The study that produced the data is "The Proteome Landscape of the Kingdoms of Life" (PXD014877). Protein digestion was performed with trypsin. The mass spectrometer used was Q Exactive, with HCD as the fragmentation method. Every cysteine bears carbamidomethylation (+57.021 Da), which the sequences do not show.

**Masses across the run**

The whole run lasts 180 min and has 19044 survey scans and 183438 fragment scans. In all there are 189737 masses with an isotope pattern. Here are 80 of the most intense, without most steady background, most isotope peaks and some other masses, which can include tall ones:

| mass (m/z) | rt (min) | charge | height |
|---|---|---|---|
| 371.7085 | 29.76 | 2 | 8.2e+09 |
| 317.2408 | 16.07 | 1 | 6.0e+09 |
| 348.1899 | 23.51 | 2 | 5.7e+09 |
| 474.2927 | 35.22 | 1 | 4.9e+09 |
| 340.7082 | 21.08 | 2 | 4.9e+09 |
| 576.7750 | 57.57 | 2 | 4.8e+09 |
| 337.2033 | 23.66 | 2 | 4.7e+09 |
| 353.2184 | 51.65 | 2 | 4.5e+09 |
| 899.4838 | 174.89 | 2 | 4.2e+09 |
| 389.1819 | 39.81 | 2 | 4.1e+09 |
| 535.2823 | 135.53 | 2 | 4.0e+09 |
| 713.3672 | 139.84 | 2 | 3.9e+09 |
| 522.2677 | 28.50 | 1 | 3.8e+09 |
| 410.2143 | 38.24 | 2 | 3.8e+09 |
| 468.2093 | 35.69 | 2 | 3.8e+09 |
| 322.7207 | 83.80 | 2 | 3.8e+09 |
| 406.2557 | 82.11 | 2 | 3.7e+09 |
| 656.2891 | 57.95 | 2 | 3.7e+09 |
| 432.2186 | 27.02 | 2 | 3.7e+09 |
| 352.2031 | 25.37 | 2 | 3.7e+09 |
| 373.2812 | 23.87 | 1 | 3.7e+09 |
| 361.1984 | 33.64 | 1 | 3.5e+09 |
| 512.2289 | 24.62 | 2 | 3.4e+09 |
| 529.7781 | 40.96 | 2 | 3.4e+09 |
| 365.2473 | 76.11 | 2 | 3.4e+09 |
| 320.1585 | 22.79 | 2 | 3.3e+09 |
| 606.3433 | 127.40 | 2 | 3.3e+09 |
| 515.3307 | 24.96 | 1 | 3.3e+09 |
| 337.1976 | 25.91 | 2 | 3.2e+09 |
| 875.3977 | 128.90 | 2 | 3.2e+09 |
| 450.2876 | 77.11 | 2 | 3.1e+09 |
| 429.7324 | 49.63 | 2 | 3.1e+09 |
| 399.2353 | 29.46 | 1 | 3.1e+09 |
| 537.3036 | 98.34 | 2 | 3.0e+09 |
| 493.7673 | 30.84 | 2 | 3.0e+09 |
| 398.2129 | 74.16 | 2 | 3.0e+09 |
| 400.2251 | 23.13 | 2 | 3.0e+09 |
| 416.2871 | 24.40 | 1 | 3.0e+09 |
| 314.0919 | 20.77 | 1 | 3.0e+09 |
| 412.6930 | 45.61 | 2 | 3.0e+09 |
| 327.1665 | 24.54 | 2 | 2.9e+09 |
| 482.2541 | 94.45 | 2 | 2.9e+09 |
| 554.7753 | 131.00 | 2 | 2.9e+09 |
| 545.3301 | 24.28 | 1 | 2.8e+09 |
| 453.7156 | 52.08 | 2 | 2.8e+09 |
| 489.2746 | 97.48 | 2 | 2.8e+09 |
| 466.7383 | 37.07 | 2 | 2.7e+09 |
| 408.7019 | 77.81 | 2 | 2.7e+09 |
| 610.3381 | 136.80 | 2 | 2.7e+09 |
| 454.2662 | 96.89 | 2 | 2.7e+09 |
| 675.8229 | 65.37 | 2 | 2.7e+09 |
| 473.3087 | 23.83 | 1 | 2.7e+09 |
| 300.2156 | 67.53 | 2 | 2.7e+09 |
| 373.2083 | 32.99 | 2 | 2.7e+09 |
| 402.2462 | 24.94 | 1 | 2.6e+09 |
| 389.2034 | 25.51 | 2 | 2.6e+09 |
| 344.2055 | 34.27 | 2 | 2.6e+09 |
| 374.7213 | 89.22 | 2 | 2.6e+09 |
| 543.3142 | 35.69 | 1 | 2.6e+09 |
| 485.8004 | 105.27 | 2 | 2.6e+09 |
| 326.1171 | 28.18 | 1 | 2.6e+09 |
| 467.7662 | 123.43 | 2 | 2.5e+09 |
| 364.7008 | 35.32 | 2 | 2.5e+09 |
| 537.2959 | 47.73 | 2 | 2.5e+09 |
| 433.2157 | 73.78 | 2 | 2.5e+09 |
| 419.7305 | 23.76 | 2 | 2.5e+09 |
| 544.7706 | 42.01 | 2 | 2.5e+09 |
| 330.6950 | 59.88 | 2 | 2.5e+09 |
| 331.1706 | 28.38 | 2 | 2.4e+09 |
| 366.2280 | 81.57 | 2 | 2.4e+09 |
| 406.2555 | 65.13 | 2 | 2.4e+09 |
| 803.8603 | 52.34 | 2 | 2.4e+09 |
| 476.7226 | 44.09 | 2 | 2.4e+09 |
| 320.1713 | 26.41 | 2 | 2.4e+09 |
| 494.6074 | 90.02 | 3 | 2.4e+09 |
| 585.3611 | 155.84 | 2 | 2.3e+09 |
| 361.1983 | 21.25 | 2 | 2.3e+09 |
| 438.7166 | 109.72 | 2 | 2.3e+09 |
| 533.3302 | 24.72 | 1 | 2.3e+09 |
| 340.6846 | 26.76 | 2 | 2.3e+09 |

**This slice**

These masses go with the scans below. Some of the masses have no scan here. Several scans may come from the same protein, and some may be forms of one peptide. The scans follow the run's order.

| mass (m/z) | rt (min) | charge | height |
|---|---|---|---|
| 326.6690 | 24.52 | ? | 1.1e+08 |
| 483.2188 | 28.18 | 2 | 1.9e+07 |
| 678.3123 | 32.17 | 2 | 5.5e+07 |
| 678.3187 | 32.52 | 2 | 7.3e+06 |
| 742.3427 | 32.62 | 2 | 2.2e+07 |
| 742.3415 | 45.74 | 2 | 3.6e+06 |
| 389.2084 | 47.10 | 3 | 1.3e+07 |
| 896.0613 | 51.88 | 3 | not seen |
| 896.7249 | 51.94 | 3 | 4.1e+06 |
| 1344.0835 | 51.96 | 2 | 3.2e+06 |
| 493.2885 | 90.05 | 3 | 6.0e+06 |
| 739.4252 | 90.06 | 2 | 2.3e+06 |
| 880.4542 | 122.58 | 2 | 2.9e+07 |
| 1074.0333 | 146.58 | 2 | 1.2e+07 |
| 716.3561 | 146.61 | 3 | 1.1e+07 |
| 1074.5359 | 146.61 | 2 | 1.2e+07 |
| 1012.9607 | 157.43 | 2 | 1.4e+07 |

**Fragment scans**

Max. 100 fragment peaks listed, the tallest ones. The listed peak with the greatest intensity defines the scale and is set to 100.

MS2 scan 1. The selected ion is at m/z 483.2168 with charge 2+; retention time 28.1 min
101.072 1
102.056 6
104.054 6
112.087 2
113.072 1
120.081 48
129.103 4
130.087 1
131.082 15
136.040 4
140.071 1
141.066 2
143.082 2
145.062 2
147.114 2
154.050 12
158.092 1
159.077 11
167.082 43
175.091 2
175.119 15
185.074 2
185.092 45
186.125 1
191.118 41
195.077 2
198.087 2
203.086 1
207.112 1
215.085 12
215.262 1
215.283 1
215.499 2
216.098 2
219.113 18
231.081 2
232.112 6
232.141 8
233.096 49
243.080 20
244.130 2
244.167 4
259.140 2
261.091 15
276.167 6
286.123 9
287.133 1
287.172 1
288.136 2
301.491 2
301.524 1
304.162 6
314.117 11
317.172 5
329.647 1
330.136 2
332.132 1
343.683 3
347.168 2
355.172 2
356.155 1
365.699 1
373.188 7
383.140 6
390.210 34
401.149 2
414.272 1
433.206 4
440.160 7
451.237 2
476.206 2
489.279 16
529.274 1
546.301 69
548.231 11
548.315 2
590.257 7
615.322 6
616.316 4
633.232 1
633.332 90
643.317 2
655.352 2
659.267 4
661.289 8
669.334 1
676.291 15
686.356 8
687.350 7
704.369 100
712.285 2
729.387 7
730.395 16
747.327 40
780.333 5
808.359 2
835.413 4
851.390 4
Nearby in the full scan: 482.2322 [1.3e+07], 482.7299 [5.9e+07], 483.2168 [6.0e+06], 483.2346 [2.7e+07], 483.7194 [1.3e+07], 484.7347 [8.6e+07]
Matches:
1. AFAQDEER: 85%
Protein: Deoxyhypusine hydroxylase (DOHH, Q5ZIP3)
Peaks accounted for: 101.072 imm. Q; 102.056 imm. E; 112.087 imm. R-NH3; 120.081 imm. F; 158.092 y1-NH3+; 175.119 y1+; 191.118 a2+; 219.113 b2+; 287.133 y2-NH3+; 304.162 y2+; 329.647 y5-H2O++; 330.136 y5-NH3++; 433.206 y3+; 548.231 y4+; 659.267 y5-NH3+; 676.291 y5+; 747.327 y6+

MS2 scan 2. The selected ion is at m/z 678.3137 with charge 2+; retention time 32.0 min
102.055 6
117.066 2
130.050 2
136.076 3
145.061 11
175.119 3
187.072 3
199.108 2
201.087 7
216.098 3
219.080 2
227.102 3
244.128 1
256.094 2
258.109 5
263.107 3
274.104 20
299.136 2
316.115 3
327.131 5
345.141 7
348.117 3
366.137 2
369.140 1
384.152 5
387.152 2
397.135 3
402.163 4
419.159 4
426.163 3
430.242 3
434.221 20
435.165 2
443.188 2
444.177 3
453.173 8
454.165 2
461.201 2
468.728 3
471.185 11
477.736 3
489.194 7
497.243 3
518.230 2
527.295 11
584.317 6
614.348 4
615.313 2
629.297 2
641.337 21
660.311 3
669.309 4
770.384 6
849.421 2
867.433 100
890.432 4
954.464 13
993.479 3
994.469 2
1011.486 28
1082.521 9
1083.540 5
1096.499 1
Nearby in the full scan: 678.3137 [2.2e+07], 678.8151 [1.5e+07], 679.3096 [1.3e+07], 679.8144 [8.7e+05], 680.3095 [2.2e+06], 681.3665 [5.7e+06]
Matches:
1. SGEAGSPEGGPPSAR: 99%
Protein: Metabolism of cobalamin associated B (MMAB, A0A8V0ZLS8)
Peaks accounted for: 102.055 imm. E; 117.066 a2+; 145.061 b2+; 175.119 y1+; 187.072 internal-GE; 199.108 internal-PE-CO; 201.087 internal-EA; 216.098 internal-AGS; 227.102 internal-PE; 256.094 b3-H2O+; 258.109 internal-GEA; 274.104 b3+; 327.131 b4-H2O+; 345.141 b4+; 384.152 b5-H2O+; 402.163 b5+; 430.242 y4+; 434.221 y9++; 461.201 a6+; 468.728 y10-H2O++; 471.185 b6-H2O+; 477.736 y10++; 489.194 b6+; 497.243 y11-H2O++; 527.295 y5+; 584.317 y6+; 641.337 y7+; 669.309 precursor-H2O++; 770.384 y8+; 849.421 y9-H2O+; 867.433 y9+; 954.464 y10+; 993.479 y11-H2O+; 994.469 y11-NH3+; 1011.486 y11+; 1082.521 y12+

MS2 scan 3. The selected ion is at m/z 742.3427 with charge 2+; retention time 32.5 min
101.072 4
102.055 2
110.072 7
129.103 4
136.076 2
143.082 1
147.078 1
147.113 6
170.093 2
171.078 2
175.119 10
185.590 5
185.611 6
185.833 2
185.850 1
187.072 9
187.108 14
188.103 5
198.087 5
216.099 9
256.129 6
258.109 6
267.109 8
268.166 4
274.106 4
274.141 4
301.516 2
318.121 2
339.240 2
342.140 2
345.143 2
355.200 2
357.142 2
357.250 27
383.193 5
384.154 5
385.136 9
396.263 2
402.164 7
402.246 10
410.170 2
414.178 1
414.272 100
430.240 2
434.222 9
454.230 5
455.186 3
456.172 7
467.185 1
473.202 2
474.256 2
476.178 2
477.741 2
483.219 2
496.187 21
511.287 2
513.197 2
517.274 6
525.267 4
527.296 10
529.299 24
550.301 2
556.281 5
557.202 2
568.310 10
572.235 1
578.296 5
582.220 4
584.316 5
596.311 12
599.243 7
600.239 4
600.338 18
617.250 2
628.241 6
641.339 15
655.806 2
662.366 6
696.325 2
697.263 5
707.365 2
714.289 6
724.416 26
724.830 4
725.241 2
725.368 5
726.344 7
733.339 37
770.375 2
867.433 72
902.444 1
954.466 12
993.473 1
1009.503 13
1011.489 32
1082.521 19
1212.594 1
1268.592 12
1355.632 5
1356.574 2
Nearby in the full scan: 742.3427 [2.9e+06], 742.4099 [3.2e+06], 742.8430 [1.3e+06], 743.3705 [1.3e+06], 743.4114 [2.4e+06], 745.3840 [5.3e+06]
Relative to scan 2, the neutral mass is about 128.06 Da heavier. Recurring here: that scan's y7+, y8+, y9+, y9++, y10+, y10++, y11+ and y12+. Moved by the same mass: that scan's b3+ to 402.164 (b4+ here), b4+ to 473.202 (b5+ here), b6+ to 617.250 (b7+ here).
Matches:
1. QSGEAGSPEGGPPSAR: 99%
Protein: Metabolism of cobalamin associated B (MMAB, A0A8V0ZLS8)
Peaks accounted for: 101.072 a1+; 102.055 imm. E; 175.119 y1+; 188.103 a2+; 198.087 b2-H2O+; 216.099 b2+; 256.129 internal-PSA; 258.109 internal-GEA; 274.106 internal-SGE; 345.143 internal-SGEA; 384.154 b4-H2O+; 385.136 b4-NH3+; 402.164 b4+; 430.240 y4+; 434.222 y9++; 455.186 b5-H2O+; 456.172 b5-NH3+; 473.202 b5+; 477.741 y10++; 513.197 b6-NH3+; 527.296 y5+; 584.316 y6+; 599.243 b7-H2O+; 617.250 b7+; 641.339 y7+; 733.339 precursor-H2O++; 770.375 y8+; 867.433 y9+; 954.466 y10+; 993.473 y11-H2O+; 1011.489 y11+; 1082.521 y12+; 1268.592 y14+; 1355.632 y15+

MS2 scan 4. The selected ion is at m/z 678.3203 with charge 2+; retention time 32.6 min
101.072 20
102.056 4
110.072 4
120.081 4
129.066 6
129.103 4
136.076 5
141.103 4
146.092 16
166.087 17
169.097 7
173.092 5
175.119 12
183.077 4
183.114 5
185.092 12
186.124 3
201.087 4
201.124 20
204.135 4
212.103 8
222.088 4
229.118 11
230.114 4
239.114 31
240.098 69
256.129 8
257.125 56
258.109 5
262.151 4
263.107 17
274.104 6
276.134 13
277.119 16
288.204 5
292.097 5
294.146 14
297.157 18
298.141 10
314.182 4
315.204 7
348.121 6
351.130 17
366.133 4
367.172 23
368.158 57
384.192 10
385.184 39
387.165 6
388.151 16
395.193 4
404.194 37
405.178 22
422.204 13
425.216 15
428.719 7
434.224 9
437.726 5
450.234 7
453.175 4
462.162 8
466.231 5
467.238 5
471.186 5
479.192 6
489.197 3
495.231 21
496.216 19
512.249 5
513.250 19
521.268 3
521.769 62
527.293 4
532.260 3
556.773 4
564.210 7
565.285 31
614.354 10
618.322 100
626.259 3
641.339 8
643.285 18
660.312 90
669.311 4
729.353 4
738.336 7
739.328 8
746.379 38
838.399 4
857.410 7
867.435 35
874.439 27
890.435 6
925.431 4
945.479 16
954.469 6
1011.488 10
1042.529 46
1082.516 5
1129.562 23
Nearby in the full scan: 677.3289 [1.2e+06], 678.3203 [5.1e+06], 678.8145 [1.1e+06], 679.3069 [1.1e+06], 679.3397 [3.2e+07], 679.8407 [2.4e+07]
The same precursor as scan 2. Recurring here: that scan's y1+, y5+, y7+, y9+, y9++, y10+, y11+ and y12+.
Matches:
1. SGEAGSPEGGPPSAR: 65%
Protein: Metabolism of cobalamin associated B (MMAB, A0A8V0ZLS8), if the peptide is right
Peaks accounted for: 102.056 imm. E; 175.119 y1+; 274.104 b3+; 425.216 y9-H2O++; 434.224 y9++; 471.186 b6-H2O+; 489.197 b6+; 527.293 y5+; 641.339 y7+; 669.311 precursor-H2O++; 867.435 y9+; 954.469 y10+; 1011.488 y11+; 1082.516 y12+

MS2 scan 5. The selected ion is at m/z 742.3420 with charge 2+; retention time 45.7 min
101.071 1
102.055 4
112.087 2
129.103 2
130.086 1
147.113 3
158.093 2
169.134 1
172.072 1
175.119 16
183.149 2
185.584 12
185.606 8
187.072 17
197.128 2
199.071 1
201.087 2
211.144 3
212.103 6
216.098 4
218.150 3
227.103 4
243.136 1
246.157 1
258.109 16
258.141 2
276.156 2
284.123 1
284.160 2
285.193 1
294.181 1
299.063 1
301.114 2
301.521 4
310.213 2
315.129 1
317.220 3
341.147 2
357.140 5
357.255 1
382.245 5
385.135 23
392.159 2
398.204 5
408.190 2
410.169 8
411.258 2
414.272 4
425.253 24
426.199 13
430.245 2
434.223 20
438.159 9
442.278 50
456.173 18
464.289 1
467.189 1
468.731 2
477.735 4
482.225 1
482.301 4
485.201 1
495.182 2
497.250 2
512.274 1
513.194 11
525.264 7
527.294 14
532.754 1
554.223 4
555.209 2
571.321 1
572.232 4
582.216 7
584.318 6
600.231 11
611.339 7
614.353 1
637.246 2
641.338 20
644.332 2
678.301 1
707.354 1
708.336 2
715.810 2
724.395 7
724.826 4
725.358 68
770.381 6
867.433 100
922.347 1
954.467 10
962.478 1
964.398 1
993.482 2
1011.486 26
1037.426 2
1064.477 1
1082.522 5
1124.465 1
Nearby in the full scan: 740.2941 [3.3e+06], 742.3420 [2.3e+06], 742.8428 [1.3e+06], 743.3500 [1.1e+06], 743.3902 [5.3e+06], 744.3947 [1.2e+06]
The same precursor as scan 3, but 13 min later. The peaks in common include that scan's y7+, y8+, y9+, y9++, y10+, y10++, y11+ and y12+.
Matches:
1. QSGEAGSPEGGPPSAR: 99%
Protein: Metabolism of cobalamin associated B (MMAB, A0A8V0ZLS8)
Peaks accounted for: 101.071 a1+; 102.055 imm. E; 112.087 imm. R-NH3; 158.093 y1-NH3+; 175.119 y1+; 187.072 internal-GE; 199.071 b2-NH3+; 201.087 internal-EA; 212.103 internal-GGP; 216.098 b2+; 227.103 internal-PE; 246.157 y2+; 258.109 internal-GEA; 284.123 internal-PEG; 315.129 internal-GEAG; 341.147 internal-PEGG; 385.135 b4-NH3+; 430.245 y4+; 434.223 y9++; 456.173 b5-NH3+; 468.731 y10-H2O++; 477.735 y10++; 513.194 b6-NH3+; 527.294 y5+; 532.754 y12-H2O++; 584.318 y6+; 600.231 b7-NH3+; 641.338 y7+; 770.381 y8+; 867.433 y9+; 954.467 y10+; 993.482 y11-H2O+; 1011.486 y11+; 1037.426 b12-NH3+; 1082.522 y12+

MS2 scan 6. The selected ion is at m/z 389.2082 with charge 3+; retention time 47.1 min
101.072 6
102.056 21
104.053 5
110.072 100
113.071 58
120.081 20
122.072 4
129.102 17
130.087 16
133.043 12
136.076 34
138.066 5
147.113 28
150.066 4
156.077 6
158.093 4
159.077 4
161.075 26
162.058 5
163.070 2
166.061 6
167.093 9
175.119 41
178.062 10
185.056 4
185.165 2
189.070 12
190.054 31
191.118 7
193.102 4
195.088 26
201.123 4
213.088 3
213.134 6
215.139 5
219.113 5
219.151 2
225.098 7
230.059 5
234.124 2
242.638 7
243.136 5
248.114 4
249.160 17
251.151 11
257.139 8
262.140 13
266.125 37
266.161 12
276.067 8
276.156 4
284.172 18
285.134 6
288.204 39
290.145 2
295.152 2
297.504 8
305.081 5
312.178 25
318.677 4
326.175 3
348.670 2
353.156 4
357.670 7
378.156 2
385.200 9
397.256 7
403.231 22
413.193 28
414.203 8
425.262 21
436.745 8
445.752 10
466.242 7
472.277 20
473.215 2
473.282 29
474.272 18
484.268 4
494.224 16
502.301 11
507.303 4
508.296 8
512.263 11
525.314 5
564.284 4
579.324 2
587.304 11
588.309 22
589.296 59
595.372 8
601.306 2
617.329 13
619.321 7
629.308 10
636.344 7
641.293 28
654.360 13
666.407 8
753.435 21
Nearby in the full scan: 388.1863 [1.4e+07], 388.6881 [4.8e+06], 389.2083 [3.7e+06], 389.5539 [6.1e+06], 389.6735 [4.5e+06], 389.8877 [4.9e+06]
Matches:
1. GHAFVEQLHK: 99%
Protein: Metabolism of cobalamin associated B (MMAB, A0A8V0ZLS8)
Peaks accounted for: 101.072 imm. Q; 102.056 imm. E; 110.072 imm. H; 120.081 imm. F; 129.102 y1-H2O+; 130.087 y1-NH3+; 147.113 y1+; 167.093 a2+; 195.088 b2+; 248.114 b3-H2O+; 266.125 b3+; 266.161 y2-H2O+; 284.172 y2+; 318.677 y5-H2O++; 385.200 a4+; 397.256 y3+; 413.193 b4+; 484.268 a5+; 507.303 y4-H2O+; 512.263 b5+; 525.314 y4+; 636.344 y5-H2O+; 654.360 y5+
Probable co-eluting peptide: YIHSAGIIHR (3+), giving 175.119 y1+; 312.178 y2+; 425.262 y3+; 595.372 y5+; 629.308 b6+; 666.407 y6+; 753.435 y7+

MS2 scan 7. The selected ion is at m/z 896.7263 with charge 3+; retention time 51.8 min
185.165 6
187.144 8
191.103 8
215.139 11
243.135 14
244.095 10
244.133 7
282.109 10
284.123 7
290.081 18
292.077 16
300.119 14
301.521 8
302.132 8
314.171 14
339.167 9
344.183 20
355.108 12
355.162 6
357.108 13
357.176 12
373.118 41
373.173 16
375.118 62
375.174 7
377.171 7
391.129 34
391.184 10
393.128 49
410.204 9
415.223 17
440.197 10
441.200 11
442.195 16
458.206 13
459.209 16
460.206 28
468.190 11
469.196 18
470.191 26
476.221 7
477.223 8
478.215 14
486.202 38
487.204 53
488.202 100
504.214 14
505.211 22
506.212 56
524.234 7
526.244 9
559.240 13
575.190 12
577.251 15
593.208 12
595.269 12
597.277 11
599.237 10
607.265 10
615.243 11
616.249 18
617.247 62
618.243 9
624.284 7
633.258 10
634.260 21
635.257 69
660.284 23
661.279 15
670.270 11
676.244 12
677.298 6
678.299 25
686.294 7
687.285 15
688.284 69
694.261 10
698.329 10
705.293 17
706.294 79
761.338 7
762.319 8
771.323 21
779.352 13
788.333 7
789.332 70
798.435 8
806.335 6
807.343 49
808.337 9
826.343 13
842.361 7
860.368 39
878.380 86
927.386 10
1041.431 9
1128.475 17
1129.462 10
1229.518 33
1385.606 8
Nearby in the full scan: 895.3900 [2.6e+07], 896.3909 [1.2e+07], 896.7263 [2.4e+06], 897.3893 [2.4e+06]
Matches:
1. ENLAQESSGQEQGVTSNTSDSESSSK picked at isotope +2: 85%
Protein: Discs large MAGUK scaffold protein 3 (DLG3, A0A3Q2U4B8)
Peaks accounted for: 244.095 b2+; 339.167 b3-H2O+; 357.176 b3+; 391.184 y4-NH3+; 410.204 b4-H2O+; 607.265 y6-NH3+; 624.284 y6+; 808.337 y8-H2O+; 826.343 y8+; 842.361 b8-NH3+; 927.386 y9+; 1041.431 y10+; 1128.475 y11+; 1229.518 y12+; 1385.606 y14+

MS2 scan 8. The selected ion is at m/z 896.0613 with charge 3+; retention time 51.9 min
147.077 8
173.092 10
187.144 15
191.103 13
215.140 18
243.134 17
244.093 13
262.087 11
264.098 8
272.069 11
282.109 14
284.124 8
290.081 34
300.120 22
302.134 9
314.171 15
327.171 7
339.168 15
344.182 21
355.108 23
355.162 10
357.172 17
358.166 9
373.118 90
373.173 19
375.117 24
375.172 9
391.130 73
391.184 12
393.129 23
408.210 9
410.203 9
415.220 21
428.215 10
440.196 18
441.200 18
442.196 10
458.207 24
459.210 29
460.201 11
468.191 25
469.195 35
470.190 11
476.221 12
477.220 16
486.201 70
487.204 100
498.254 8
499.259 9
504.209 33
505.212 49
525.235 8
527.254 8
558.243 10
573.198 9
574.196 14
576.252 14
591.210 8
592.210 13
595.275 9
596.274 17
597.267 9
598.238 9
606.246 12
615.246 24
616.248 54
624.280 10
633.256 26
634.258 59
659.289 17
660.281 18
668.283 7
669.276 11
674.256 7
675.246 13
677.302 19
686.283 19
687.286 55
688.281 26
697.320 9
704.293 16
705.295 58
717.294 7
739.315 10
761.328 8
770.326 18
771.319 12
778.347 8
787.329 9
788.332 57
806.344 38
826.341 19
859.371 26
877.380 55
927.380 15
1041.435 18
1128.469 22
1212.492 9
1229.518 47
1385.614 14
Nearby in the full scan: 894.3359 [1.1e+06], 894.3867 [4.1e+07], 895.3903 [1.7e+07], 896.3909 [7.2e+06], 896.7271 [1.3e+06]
Matches:
1. ENLAQESSGQEQGVTSNTSDSESSSK: 99%
Protein: Discs large MAGUK scaffold protein 3 (DLG3, A0A3Q2U4B8)
Peaks accounted for: 244.093 b2+; 339.168 b3-H2O+; 357.172 b3+; 391.184 y4-NH3+; 408.210 y4+; 410.203 b4-H2O+; 428.215 b4+; 606.246 y12-H2O++; 624.280 y6+; 668.283 b6-NH3+; 739.315 y7+; 826.341 y8+; 859.371 b8+; 877.380 y17-NH3++; 927.380 y9+; 1041.435 y10+; 1128.469 y11+; 1212.492 y12-NH3+; 1229.518 y12+; 1385.614 y14+

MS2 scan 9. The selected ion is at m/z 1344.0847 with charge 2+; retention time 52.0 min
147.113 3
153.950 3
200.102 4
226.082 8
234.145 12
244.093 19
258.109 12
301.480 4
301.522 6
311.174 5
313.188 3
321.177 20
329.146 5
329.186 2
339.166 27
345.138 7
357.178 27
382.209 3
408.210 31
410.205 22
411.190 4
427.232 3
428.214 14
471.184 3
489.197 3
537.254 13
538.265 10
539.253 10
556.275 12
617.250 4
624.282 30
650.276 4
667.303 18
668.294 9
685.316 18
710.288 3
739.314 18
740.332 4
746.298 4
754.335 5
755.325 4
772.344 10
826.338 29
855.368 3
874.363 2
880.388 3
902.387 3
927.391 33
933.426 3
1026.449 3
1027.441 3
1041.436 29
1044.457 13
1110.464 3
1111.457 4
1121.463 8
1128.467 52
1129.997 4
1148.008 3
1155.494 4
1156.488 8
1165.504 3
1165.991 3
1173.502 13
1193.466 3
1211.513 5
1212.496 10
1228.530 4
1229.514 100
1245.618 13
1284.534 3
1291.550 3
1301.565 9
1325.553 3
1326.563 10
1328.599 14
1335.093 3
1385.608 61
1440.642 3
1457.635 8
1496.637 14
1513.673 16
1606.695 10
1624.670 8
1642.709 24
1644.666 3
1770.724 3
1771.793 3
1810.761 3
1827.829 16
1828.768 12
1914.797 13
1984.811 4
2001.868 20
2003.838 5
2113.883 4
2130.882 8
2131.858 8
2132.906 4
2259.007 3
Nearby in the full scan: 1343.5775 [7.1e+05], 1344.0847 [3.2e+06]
Matches:
1. ENLAQESSGQEQGVTSNTSDSESSSK picked at isotope +1: 99%
Protein: Discs large MAGUK scaffold protein 3 (DLG3, A0A3Q2U4B8)
Peaks accounted for: 147.113 y1+; 200.102 internal-AQ; 226.082 b2-H2O+; 234.145 y2+; 244.093 b2+; 258.109 internal-QE; 313.188 internal-LAQ; 321.177 y3+; 329.146 internal-AQE; 329.186 a3+; 339.166 b3-H2O+; 357.178 b3+; 408.210 y4+; 410.205 b4-H2O+; 411.190 b4-NH3+; 427.232 internal-NLAQ; 428.214 b4+; 537.254 y5+; 538.265 b5-H2O+; 539.253 b5-NH3+; 556.275 b5+; 624.282 y6+; 667.303 b6-H2O+; 668.294 b6-NH3+; 685.316 b6+; 739.314 y7+; 754.335 b7-H2O+; 755.325 b7-NH3+; 772.344 b7+; 826.338 y8+; 927.391 y9+; 1026.449 b10-H2O+; 1027.441 b10-NH3+; 1041.436 y10+; 1044.457 b10+; 1110.464 y11-H2O+; 1111.457 y11-H2O+ isotope; 1121.463 y22-NH3++; 1128.467 y11+; 1155.494 b11-H2O+; 1156.488 b11-NH3+; 1165.504 y23++; 1173.502 b11+; 1211.513 y12-H2O+; 1212.496 y12-NH3+; 1229.514 y12+; 1284.534 b12-NH3+; 1301.565 b12+; 1328.599 y13+; 1385.608 y14+; 1440.642 b14-NH3+; 1457.635 b14+; 1496.637 y15-NH3+; 1513.673 y15+; 1642.709 y16+; 1810.761 y18-NH3+; 1914.797 y19+; 1984.811 y20-NH3+; 2001.868 y20+; 2113.883 y21-NH3+; 2130.882 y21+; 2132.906 b21-NH3+

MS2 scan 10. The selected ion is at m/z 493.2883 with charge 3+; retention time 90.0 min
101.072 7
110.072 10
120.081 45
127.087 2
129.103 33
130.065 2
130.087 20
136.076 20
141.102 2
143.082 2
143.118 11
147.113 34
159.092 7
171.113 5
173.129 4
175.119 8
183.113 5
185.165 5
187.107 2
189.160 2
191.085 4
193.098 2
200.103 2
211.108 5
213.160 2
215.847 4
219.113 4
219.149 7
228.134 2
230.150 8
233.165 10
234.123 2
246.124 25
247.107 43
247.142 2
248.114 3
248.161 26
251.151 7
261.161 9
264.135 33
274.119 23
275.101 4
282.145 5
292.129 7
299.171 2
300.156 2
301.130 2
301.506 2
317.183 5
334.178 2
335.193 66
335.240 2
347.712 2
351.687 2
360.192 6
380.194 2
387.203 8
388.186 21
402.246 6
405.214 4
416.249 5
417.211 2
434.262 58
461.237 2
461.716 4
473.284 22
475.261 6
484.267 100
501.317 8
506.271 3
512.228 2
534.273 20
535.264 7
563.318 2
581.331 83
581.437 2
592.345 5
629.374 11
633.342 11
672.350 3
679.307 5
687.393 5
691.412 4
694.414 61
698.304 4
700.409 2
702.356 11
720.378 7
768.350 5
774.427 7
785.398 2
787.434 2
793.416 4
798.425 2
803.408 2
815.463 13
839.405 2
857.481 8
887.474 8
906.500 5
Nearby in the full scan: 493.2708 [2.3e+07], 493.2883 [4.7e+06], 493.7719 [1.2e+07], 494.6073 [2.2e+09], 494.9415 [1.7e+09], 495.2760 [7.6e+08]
Matches:
1. IVLHEVSAGVAQVR: 90%
Protein: Pleckstrin homology domain-containing family A member 8 (PLEKHA8, A0A8V0X494)
Peaks accounted for: 101.072 imm. Q; 110.072 imm. H; 175.119 y1+; 185.165 a2+; 213.160 b2+; 402.246 y3+; 473.284 y4+; 592.345 b5+; 629.374 y6+; 691.412 b6+; 700.409 y7+; 787.434 y8+; 906.500 b9+

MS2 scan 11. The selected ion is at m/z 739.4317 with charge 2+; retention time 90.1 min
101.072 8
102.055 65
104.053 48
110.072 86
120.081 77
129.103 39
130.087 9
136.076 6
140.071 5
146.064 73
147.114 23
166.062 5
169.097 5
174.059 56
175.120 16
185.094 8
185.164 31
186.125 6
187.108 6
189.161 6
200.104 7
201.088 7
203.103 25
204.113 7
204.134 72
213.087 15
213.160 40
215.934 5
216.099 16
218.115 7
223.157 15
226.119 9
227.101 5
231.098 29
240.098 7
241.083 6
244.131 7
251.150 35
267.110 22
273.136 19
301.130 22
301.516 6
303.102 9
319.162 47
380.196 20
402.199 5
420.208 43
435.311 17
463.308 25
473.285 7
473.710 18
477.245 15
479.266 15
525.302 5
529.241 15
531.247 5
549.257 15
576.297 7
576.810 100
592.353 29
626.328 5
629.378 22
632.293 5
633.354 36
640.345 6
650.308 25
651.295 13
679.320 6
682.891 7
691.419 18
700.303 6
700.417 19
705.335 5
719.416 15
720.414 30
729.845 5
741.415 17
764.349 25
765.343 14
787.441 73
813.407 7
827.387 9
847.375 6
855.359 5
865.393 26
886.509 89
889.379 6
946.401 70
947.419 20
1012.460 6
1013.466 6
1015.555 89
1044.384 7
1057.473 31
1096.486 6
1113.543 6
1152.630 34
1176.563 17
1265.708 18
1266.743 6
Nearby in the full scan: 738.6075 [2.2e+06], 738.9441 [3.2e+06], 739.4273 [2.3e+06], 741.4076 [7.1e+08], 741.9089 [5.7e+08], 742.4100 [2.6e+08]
Same neutral mass as scan 10, at another charge and at about the same time. The peaks in common include that scan's b2+, b5+, b6+, y1+, y4+, y6+, y7+ and y8+.
Matches:
1. IVLHEVSAGVAQVR: 90%
Protein: Pleckstrin homology domain-containing family A member 8 (PLEKHA8, A0A8V0X494)
Peaks accounted for: 101.072 imm. Q; 102.055 imm. E; 110.072 imm. H; 175.120 y1+; 185.164 a2+; 213.160 b2+; 216.099 internal-SAG; 380.196 internal-LHE; 435.311 a4+; 463.308 b4+; 473.285 y4+; 479.266 internal-VLHE; 576.810 y11++; 592.353 b5+; 629.378 y6+; 633.354 y12++; 682.891 y13++; 691.419 b6+; 700.417 y7+; 787.441 y8+; 886.509 y9+; 1015.555 y10+; 1152.630 y11+; 1265.708 y12+

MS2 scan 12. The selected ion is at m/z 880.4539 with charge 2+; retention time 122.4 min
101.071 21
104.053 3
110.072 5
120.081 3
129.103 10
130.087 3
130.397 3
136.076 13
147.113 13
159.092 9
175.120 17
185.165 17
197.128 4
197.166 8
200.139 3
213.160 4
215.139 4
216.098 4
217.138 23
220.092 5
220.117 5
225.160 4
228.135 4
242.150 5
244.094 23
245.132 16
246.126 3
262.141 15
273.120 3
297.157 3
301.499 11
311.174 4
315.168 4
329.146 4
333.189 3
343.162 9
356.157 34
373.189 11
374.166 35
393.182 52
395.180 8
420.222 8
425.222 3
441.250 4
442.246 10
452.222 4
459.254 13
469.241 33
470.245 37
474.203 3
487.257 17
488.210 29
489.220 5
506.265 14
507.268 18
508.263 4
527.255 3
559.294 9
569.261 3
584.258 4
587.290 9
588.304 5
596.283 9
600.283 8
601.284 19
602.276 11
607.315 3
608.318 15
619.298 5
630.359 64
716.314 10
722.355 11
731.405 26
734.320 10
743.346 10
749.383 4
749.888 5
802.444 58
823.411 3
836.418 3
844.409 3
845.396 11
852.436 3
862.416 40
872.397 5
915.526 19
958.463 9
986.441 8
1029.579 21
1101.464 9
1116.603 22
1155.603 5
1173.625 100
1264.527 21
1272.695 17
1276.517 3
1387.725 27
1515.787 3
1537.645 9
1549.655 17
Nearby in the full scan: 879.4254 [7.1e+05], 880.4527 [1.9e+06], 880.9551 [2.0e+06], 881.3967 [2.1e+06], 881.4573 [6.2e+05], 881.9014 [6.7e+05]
Matches:
1. MLQDVGSNIATPLSSAR: 99%
Protein: Metabolism of cobalamin associated B (MMAB, A0A8V0ZLS8)
Peaks accounted for: 101.071 imm. Q; 104.053 imm. M; 175.120 y1+; 200.139 internal-NI-CO; 216.098 internal-QD-CO; 217.138 a2+; 228.135 internal-NI; 242.150 internal-LQ; 244.094 internal-QD; 245.132 b2+; 297.157 internal-SNI-H2O; 315.168 internal-SNI; 333.189 y3+; 343.162 internal-QDV; 373.189 b3+; 420.222 y4+; 559.294 a5+; 587.290 b5+; 630.359 y6+; 731.405 y7+; 749.383 y15-H2O++; 749.888 y15-NH3++; 802.444 y8+; 845.396 b8+; 915.526 y9+; 958.463 b9+; 1029.579 y10+; 1116.603 y11+; 1155.603 y12-H2O+; 1173.625 y12+; 1272.695 y13+; 1387.725 y14+; 1515.787 y15+

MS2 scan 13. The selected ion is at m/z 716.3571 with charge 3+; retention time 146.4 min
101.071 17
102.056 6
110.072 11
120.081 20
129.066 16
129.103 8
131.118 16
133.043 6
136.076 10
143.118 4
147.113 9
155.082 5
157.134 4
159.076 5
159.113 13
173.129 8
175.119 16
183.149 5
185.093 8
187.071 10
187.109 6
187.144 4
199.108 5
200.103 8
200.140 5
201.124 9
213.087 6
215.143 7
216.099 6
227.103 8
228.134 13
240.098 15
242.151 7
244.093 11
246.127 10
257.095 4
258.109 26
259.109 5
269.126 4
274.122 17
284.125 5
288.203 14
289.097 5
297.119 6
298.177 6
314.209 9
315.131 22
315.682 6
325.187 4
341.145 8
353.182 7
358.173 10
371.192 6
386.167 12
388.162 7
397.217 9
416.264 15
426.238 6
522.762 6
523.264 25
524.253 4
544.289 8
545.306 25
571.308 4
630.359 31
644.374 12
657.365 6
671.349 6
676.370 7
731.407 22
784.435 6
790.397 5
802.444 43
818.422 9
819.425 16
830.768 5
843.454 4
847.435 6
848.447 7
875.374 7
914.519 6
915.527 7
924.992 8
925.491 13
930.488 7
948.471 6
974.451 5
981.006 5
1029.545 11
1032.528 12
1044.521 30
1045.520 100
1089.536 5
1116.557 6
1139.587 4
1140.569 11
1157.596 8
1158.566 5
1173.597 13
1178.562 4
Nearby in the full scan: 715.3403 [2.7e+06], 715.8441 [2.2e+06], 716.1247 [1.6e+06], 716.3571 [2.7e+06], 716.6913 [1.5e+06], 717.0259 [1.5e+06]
Against scan 12, the neutral mass is about 387.16 Da heavier. The peaks in common include scan 12's y1+, y6+, y7+, y8+ and y9+. Shifted by that mass: that scan's b5+ to 974.451 (b8+ here).
Matches:
1. VQCMLQDVGSNIATPLSSAR: 90%
Protein: Metabolism of cobalamin associated B (MMAB, A0A8V0ZLS8)
Peaks accounted for: 101.071 imm. Q; 133.043 imm. C(cam); 175.119 y1+; 200.140 a2+; 228.134 b2+; 315.682 y6++; 388.162 b3+; 630.359 y6+; 731.407 y7+; 784.435 y8-H2O+; 802.444 y8+; 875.374 b7+; 915.527 y9+; 974.451 b8+

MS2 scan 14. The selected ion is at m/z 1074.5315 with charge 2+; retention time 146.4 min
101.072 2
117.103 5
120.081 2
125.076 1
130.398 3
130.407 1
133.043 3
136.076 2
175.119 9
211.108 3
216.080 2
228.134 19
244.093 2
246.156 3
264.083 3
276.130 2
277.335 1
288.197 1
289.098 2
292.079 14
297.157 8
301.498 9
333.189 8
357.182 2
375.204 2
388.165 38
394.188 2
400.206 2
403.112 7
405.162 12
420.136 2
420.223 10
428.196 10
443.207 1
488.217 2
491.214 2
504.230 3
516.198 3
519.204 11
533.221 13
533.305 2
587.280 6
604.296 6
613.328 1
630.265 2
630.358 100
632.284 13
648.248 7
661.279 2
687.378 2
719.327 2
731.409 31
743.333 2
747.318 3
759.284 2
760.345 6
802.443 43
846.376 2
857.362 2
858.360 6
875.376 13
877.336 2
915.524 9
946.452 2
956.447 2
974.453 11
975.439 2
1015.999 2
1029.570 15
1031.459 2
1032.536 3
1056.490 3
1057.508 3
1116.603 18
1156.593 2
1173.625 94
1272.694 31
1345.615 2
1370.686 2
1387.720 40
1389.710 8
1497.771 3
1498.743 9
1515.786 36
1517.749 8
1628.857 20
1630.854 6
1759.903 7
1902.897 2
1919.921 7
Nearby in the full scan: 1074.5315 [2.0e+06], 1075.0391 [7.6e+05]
Matches:
1. VQCMLQDVGSNIATPLSSAR picked at isotope +1: 99%
Protein: Metabolism of cobalamin associated B (MMAB, A0A8V0ZLS8)
Peaks accounted for: 101.072 imm. Q; 133.043 imm. C(cam); 175.119 y1+; 211.108 b2-NH3+; 228.134 b2+; 244.093 internal-QD; 246.156 y2+; 264.083 internal-CM-CO; 289.098 internal-QC; 292.079 internal-CM; 333.189 y3+; 388.165 b3+; 405.162 internal-CML; 420.136 internal-QCM; 420.223 y4+; 488.217 internal-MLQD; 491.214 a4+; 519.204 b4+; 533.221 internal-QCML; 533.305 y5+; 604.296 a5+; 613.328 y6-NH3+; 630.358 y6+; 632.284 b5+; 731.409 y7+; 760.345 b6+; 802.443 y8+; 857.362 b7-H2O+; 858.360 b7-H2O+ isotope; 875.376 b7+; 915.524 y9+; 946.452 a8+; 974.453 b8+; 1029.570 y10+; 1031.459 b9+; 1116.603 y11+; 1156.593 y12-NH3+; 1173.625 y12+; 1272.694 y13+; 1345.615 b12+; 1370.686 y14-NH3+; 1387.720 y14+; 1497.771 y15-H2O+; 1498.743 y15-NH3+; 1515.786 y15+; 1628.857 y16+; 1759.903 y17+; 1902.897 y18-NH3+; 1919.921 y18+

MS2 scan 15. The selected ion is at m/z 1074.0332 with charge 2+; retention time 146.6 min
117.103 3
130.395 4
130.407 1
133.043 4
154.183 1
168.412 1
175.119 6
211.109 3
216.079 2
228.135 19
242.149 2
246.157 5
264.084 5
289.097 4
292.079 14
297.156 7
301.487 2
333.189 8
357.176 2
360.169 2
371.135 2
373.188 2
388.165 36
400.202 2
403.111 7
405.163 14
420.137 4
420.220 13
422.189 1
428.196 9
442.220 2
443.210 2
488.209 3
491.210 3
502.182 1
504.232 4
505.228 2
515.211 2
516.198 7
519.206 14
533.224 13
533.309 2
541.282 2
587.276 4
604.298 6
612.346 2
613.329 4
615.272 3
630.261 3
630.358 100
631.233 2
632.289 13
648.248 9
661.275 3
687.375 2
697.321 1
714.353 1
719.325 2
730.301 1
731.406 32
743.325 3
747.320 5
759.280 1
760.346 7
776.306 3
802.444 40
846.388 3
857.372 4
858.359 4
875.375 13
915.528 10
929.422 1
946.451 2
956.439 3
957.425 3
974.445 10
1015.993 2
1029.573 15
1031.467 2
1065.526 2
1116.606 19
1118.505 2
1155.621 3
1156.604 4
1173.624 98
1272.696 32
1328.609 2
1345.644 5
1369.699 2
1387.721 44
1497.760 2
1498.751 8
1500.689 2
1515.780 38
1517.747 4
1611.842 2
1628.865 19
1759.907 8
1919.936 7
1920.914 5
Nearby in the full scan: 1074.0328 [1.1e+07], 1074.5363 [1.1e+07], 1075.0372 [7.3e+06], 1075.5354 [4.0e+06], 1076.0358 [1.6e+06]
The same neutral mass as scan 13, at another charge and at about the same time. Recurring here: scan 13's b3+, b7+, b8+, y1+, y6+, y7+, y8+ and y9+.
Matches:
1. VQCMLQDVGSNIATPLSSAR: 99%
Protein: Metabolism of cobalamin associated B (MMAB, A0A8V0ZLS8)
Peaks accounted for: 133.043 imm. C(cam); 175.119 y1+; 211.109 b2-NH3+; 228.135 b2+; 242.149 internal-LQ; 246.157 y2+; 264.084 internal-CM-CO; 289.097 internal-QC; 292.079 internal-CM; 333.189 y3+; 357.176 internal-LQD; 360.169 a3+; 371.135 b3-NH3+; 373.188 internal-MLQ; 388.165 b3+; 405.163 internal-CML; 420.137 internal-QCM; 420.220 y4+; 491.210 a4+; 502.182 b4-NH3+; 519.206 b4+; 533.224 internal-QCML; 533.309 y5+; 604.298 a5+; 612.346 y6-H2O+; 613.329 y6-NH3+; 630.358 y6+; 632.289 b5+; 731.406 y7+; 743.325 b6-NH3+; 760.346 b6+; 802.444 y8+; 857.372 b7-H2O+; 875.375 b7+; 915.528 y9+; 946.451 a8+; 956.439 b8-H2O+; 957.425 b8-NH3+; 974.445 b8+; 1015.993 y19-NH3++; 1029.573 y10+; 1031.467 b9+; 1065.526 precursor-NH3++; 1116.606 y11+; 1118.505 b10+; 1155.621 y12-H2O+; 1156.604 y12-NH3+; 1173.624 y12+; 1272.696 y13+; 1328.609 b12-NH3+; 1369.699 y14-H2O+; 1387.721 y14+; 1497.760 y15-H2O+; 1498.751 y15-NH3+; 1500.689 b14-NH3+; 1515.780 y15+; 1611.842 y16-NH3+; 1628.865 y16+; 1759.907 y17+; 1919.936 y18+

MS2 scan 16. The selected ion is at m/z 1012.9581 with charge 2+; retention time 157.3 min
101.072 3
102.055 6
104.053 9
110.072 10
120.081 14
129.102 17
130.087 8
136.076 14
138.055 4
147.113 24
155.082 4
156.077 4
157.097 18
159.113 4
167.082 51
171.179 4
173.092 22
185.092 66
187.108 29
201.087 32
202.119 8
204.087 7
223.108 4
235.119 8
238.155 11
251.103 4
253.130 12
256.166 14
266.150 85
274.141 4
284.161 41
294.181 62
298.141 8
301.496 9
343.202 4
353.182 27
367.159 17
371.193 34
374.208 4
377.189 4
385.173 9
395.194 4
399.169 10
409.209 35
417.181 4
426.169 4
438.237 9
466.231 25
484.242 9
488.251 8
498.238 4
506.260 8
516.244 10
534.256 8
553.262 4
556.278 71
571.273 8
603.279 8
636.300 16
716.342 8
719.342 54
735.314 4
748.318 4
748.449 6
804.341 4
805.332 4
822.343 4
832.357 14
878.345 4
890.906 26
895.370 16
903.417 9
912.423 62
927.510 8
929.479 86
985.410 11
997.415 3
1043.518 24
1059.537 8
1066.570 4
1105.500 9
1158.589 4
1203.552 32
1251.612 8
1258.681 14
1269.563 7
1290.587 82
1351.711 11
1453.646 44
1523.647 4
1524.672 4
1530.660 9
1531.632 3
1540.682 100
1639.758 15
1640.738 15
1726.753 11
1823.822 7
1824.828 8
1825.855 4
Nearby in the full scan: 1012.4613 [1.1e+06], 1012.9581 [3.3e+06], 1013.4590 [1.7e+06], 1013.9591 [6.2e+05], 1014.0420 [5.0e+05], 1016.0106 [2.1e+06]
Matches:
1. AEPSVSYSCNPLYFDFK picked at isotope +1: 99%
Protein: G-patch domain containing 8 (GPATCH8, A0A8V0ZAW2)
Peaks accounted for: 102.055 imm. E; 120.081 imm. F; 129.102 y1-H2O+; 130.087 y1-NH3+; 136.076 imm. Y; 147.113 y1+; 157.097 internal-PS-CO; 159.113 internal-SV-CO; 167.082 internal-PS-H2O; 173.092 a2+; 185.092 internal-PS; 187.108 internal-SV; 201.087 b2+; 223.108 internal-SY-CO; 251.103 internal-SY; 266.150 internal-PSV-H2O; 274.141 internal-SVS; 284.161 internal-PSV; 294.181 y2+; 298.141 b3+; 367.159 b4-H2O+; 371.193 internal-PSVS; 374.208 internal-PLY; 385.173 b4+; 409.209 y3+; 426.169 internal-YFD; 466.231 b5-H2O+; 484.242 b5+; 488.251 internal-NPLY; 534.256 internal-PSVSY; 553.262 b6-H2O+; 556.278 y4+; 571.273 b6+; 636.300 internal-PLYFD; 719.342 y5+; 903.417 y15-H2O++; 912.423 y15++; 929.479 y7+; 1043.518 y8+; 1203.552 y9+; 1290.587 y10+; 1453.646 y11+; 1523.647 y12-NH3+; 1540.682 y12+; 1639.758 y13+; 1823.822 y15+; 1824.828 y15+ isotope

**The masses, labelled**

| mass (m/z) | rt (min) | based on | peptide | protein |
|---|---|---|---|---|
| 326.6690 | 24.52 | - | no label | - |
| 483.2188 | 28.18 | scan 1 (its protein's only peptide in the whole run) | AFAQDEER | DOHH (rests on one peptide) |
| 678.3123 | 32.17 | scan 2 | SGEAGSPEGGPPSAR | MMAB |
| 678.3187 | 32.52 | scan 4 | SGEAGSPEGGPPSAR (uncertain) | MMAB, if the peptide is right |
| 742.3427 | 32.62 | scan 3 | QSGEAGSPEGGPPSAR | MMAB |
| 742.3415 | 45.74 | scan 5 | QSGEAGSPEGGPPSAR | MMAB |
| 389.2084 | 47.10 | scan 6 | GHAFVEQLHK | MMAB |
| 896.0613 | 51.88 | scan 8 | ENLAQESSGQEQGVTSNTSDSESSSK | DLG3 |
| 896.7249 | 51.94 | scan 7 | ENLAQESSGQEQGVTSNTSDSESSSK picked at isotope +2 | DLG3 |
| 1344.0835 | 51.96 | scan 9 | ENLAQESSGQEQGVTSNTSDSESSSK picked at isotope +1 | DLG3 |
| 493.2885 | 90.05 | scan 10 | IVLHEVSAGVAQVR | PLEKHA8 |
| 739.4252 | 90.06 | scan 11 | IVLHEVSAGVAQVR | PLEKHA8 |
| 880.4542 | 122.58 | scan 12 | MLQDVGSNIATPLSSAR | MMAB |
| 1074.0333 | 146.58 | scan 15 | VQCMLQDVGSNIATPLSSAR | MMAB |
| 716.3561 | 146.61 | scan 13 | VQCMLQDVGSNIATPLSSAR | MMAB |
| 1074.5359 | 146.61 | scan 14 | VQCMLQDVGSNIATPLSSAR picked at isotope +1 | MMAB |
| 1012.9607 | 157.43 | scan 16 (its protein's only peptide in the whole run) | AEPSVSYSCNPLYFDFK picked at isotope +1 | GPATCH8 (rests on one peptide) |

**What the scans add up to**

- Scans 2, 3, 5, 6, 12, 13, 14 and 15: 5 peptides of Metabolism of cobalamin associated B (MMAB, A0A8V0ZLS8). These scans cover residues 26-41 and 94-123 of its 290 residues. Scan 4 may belong here too.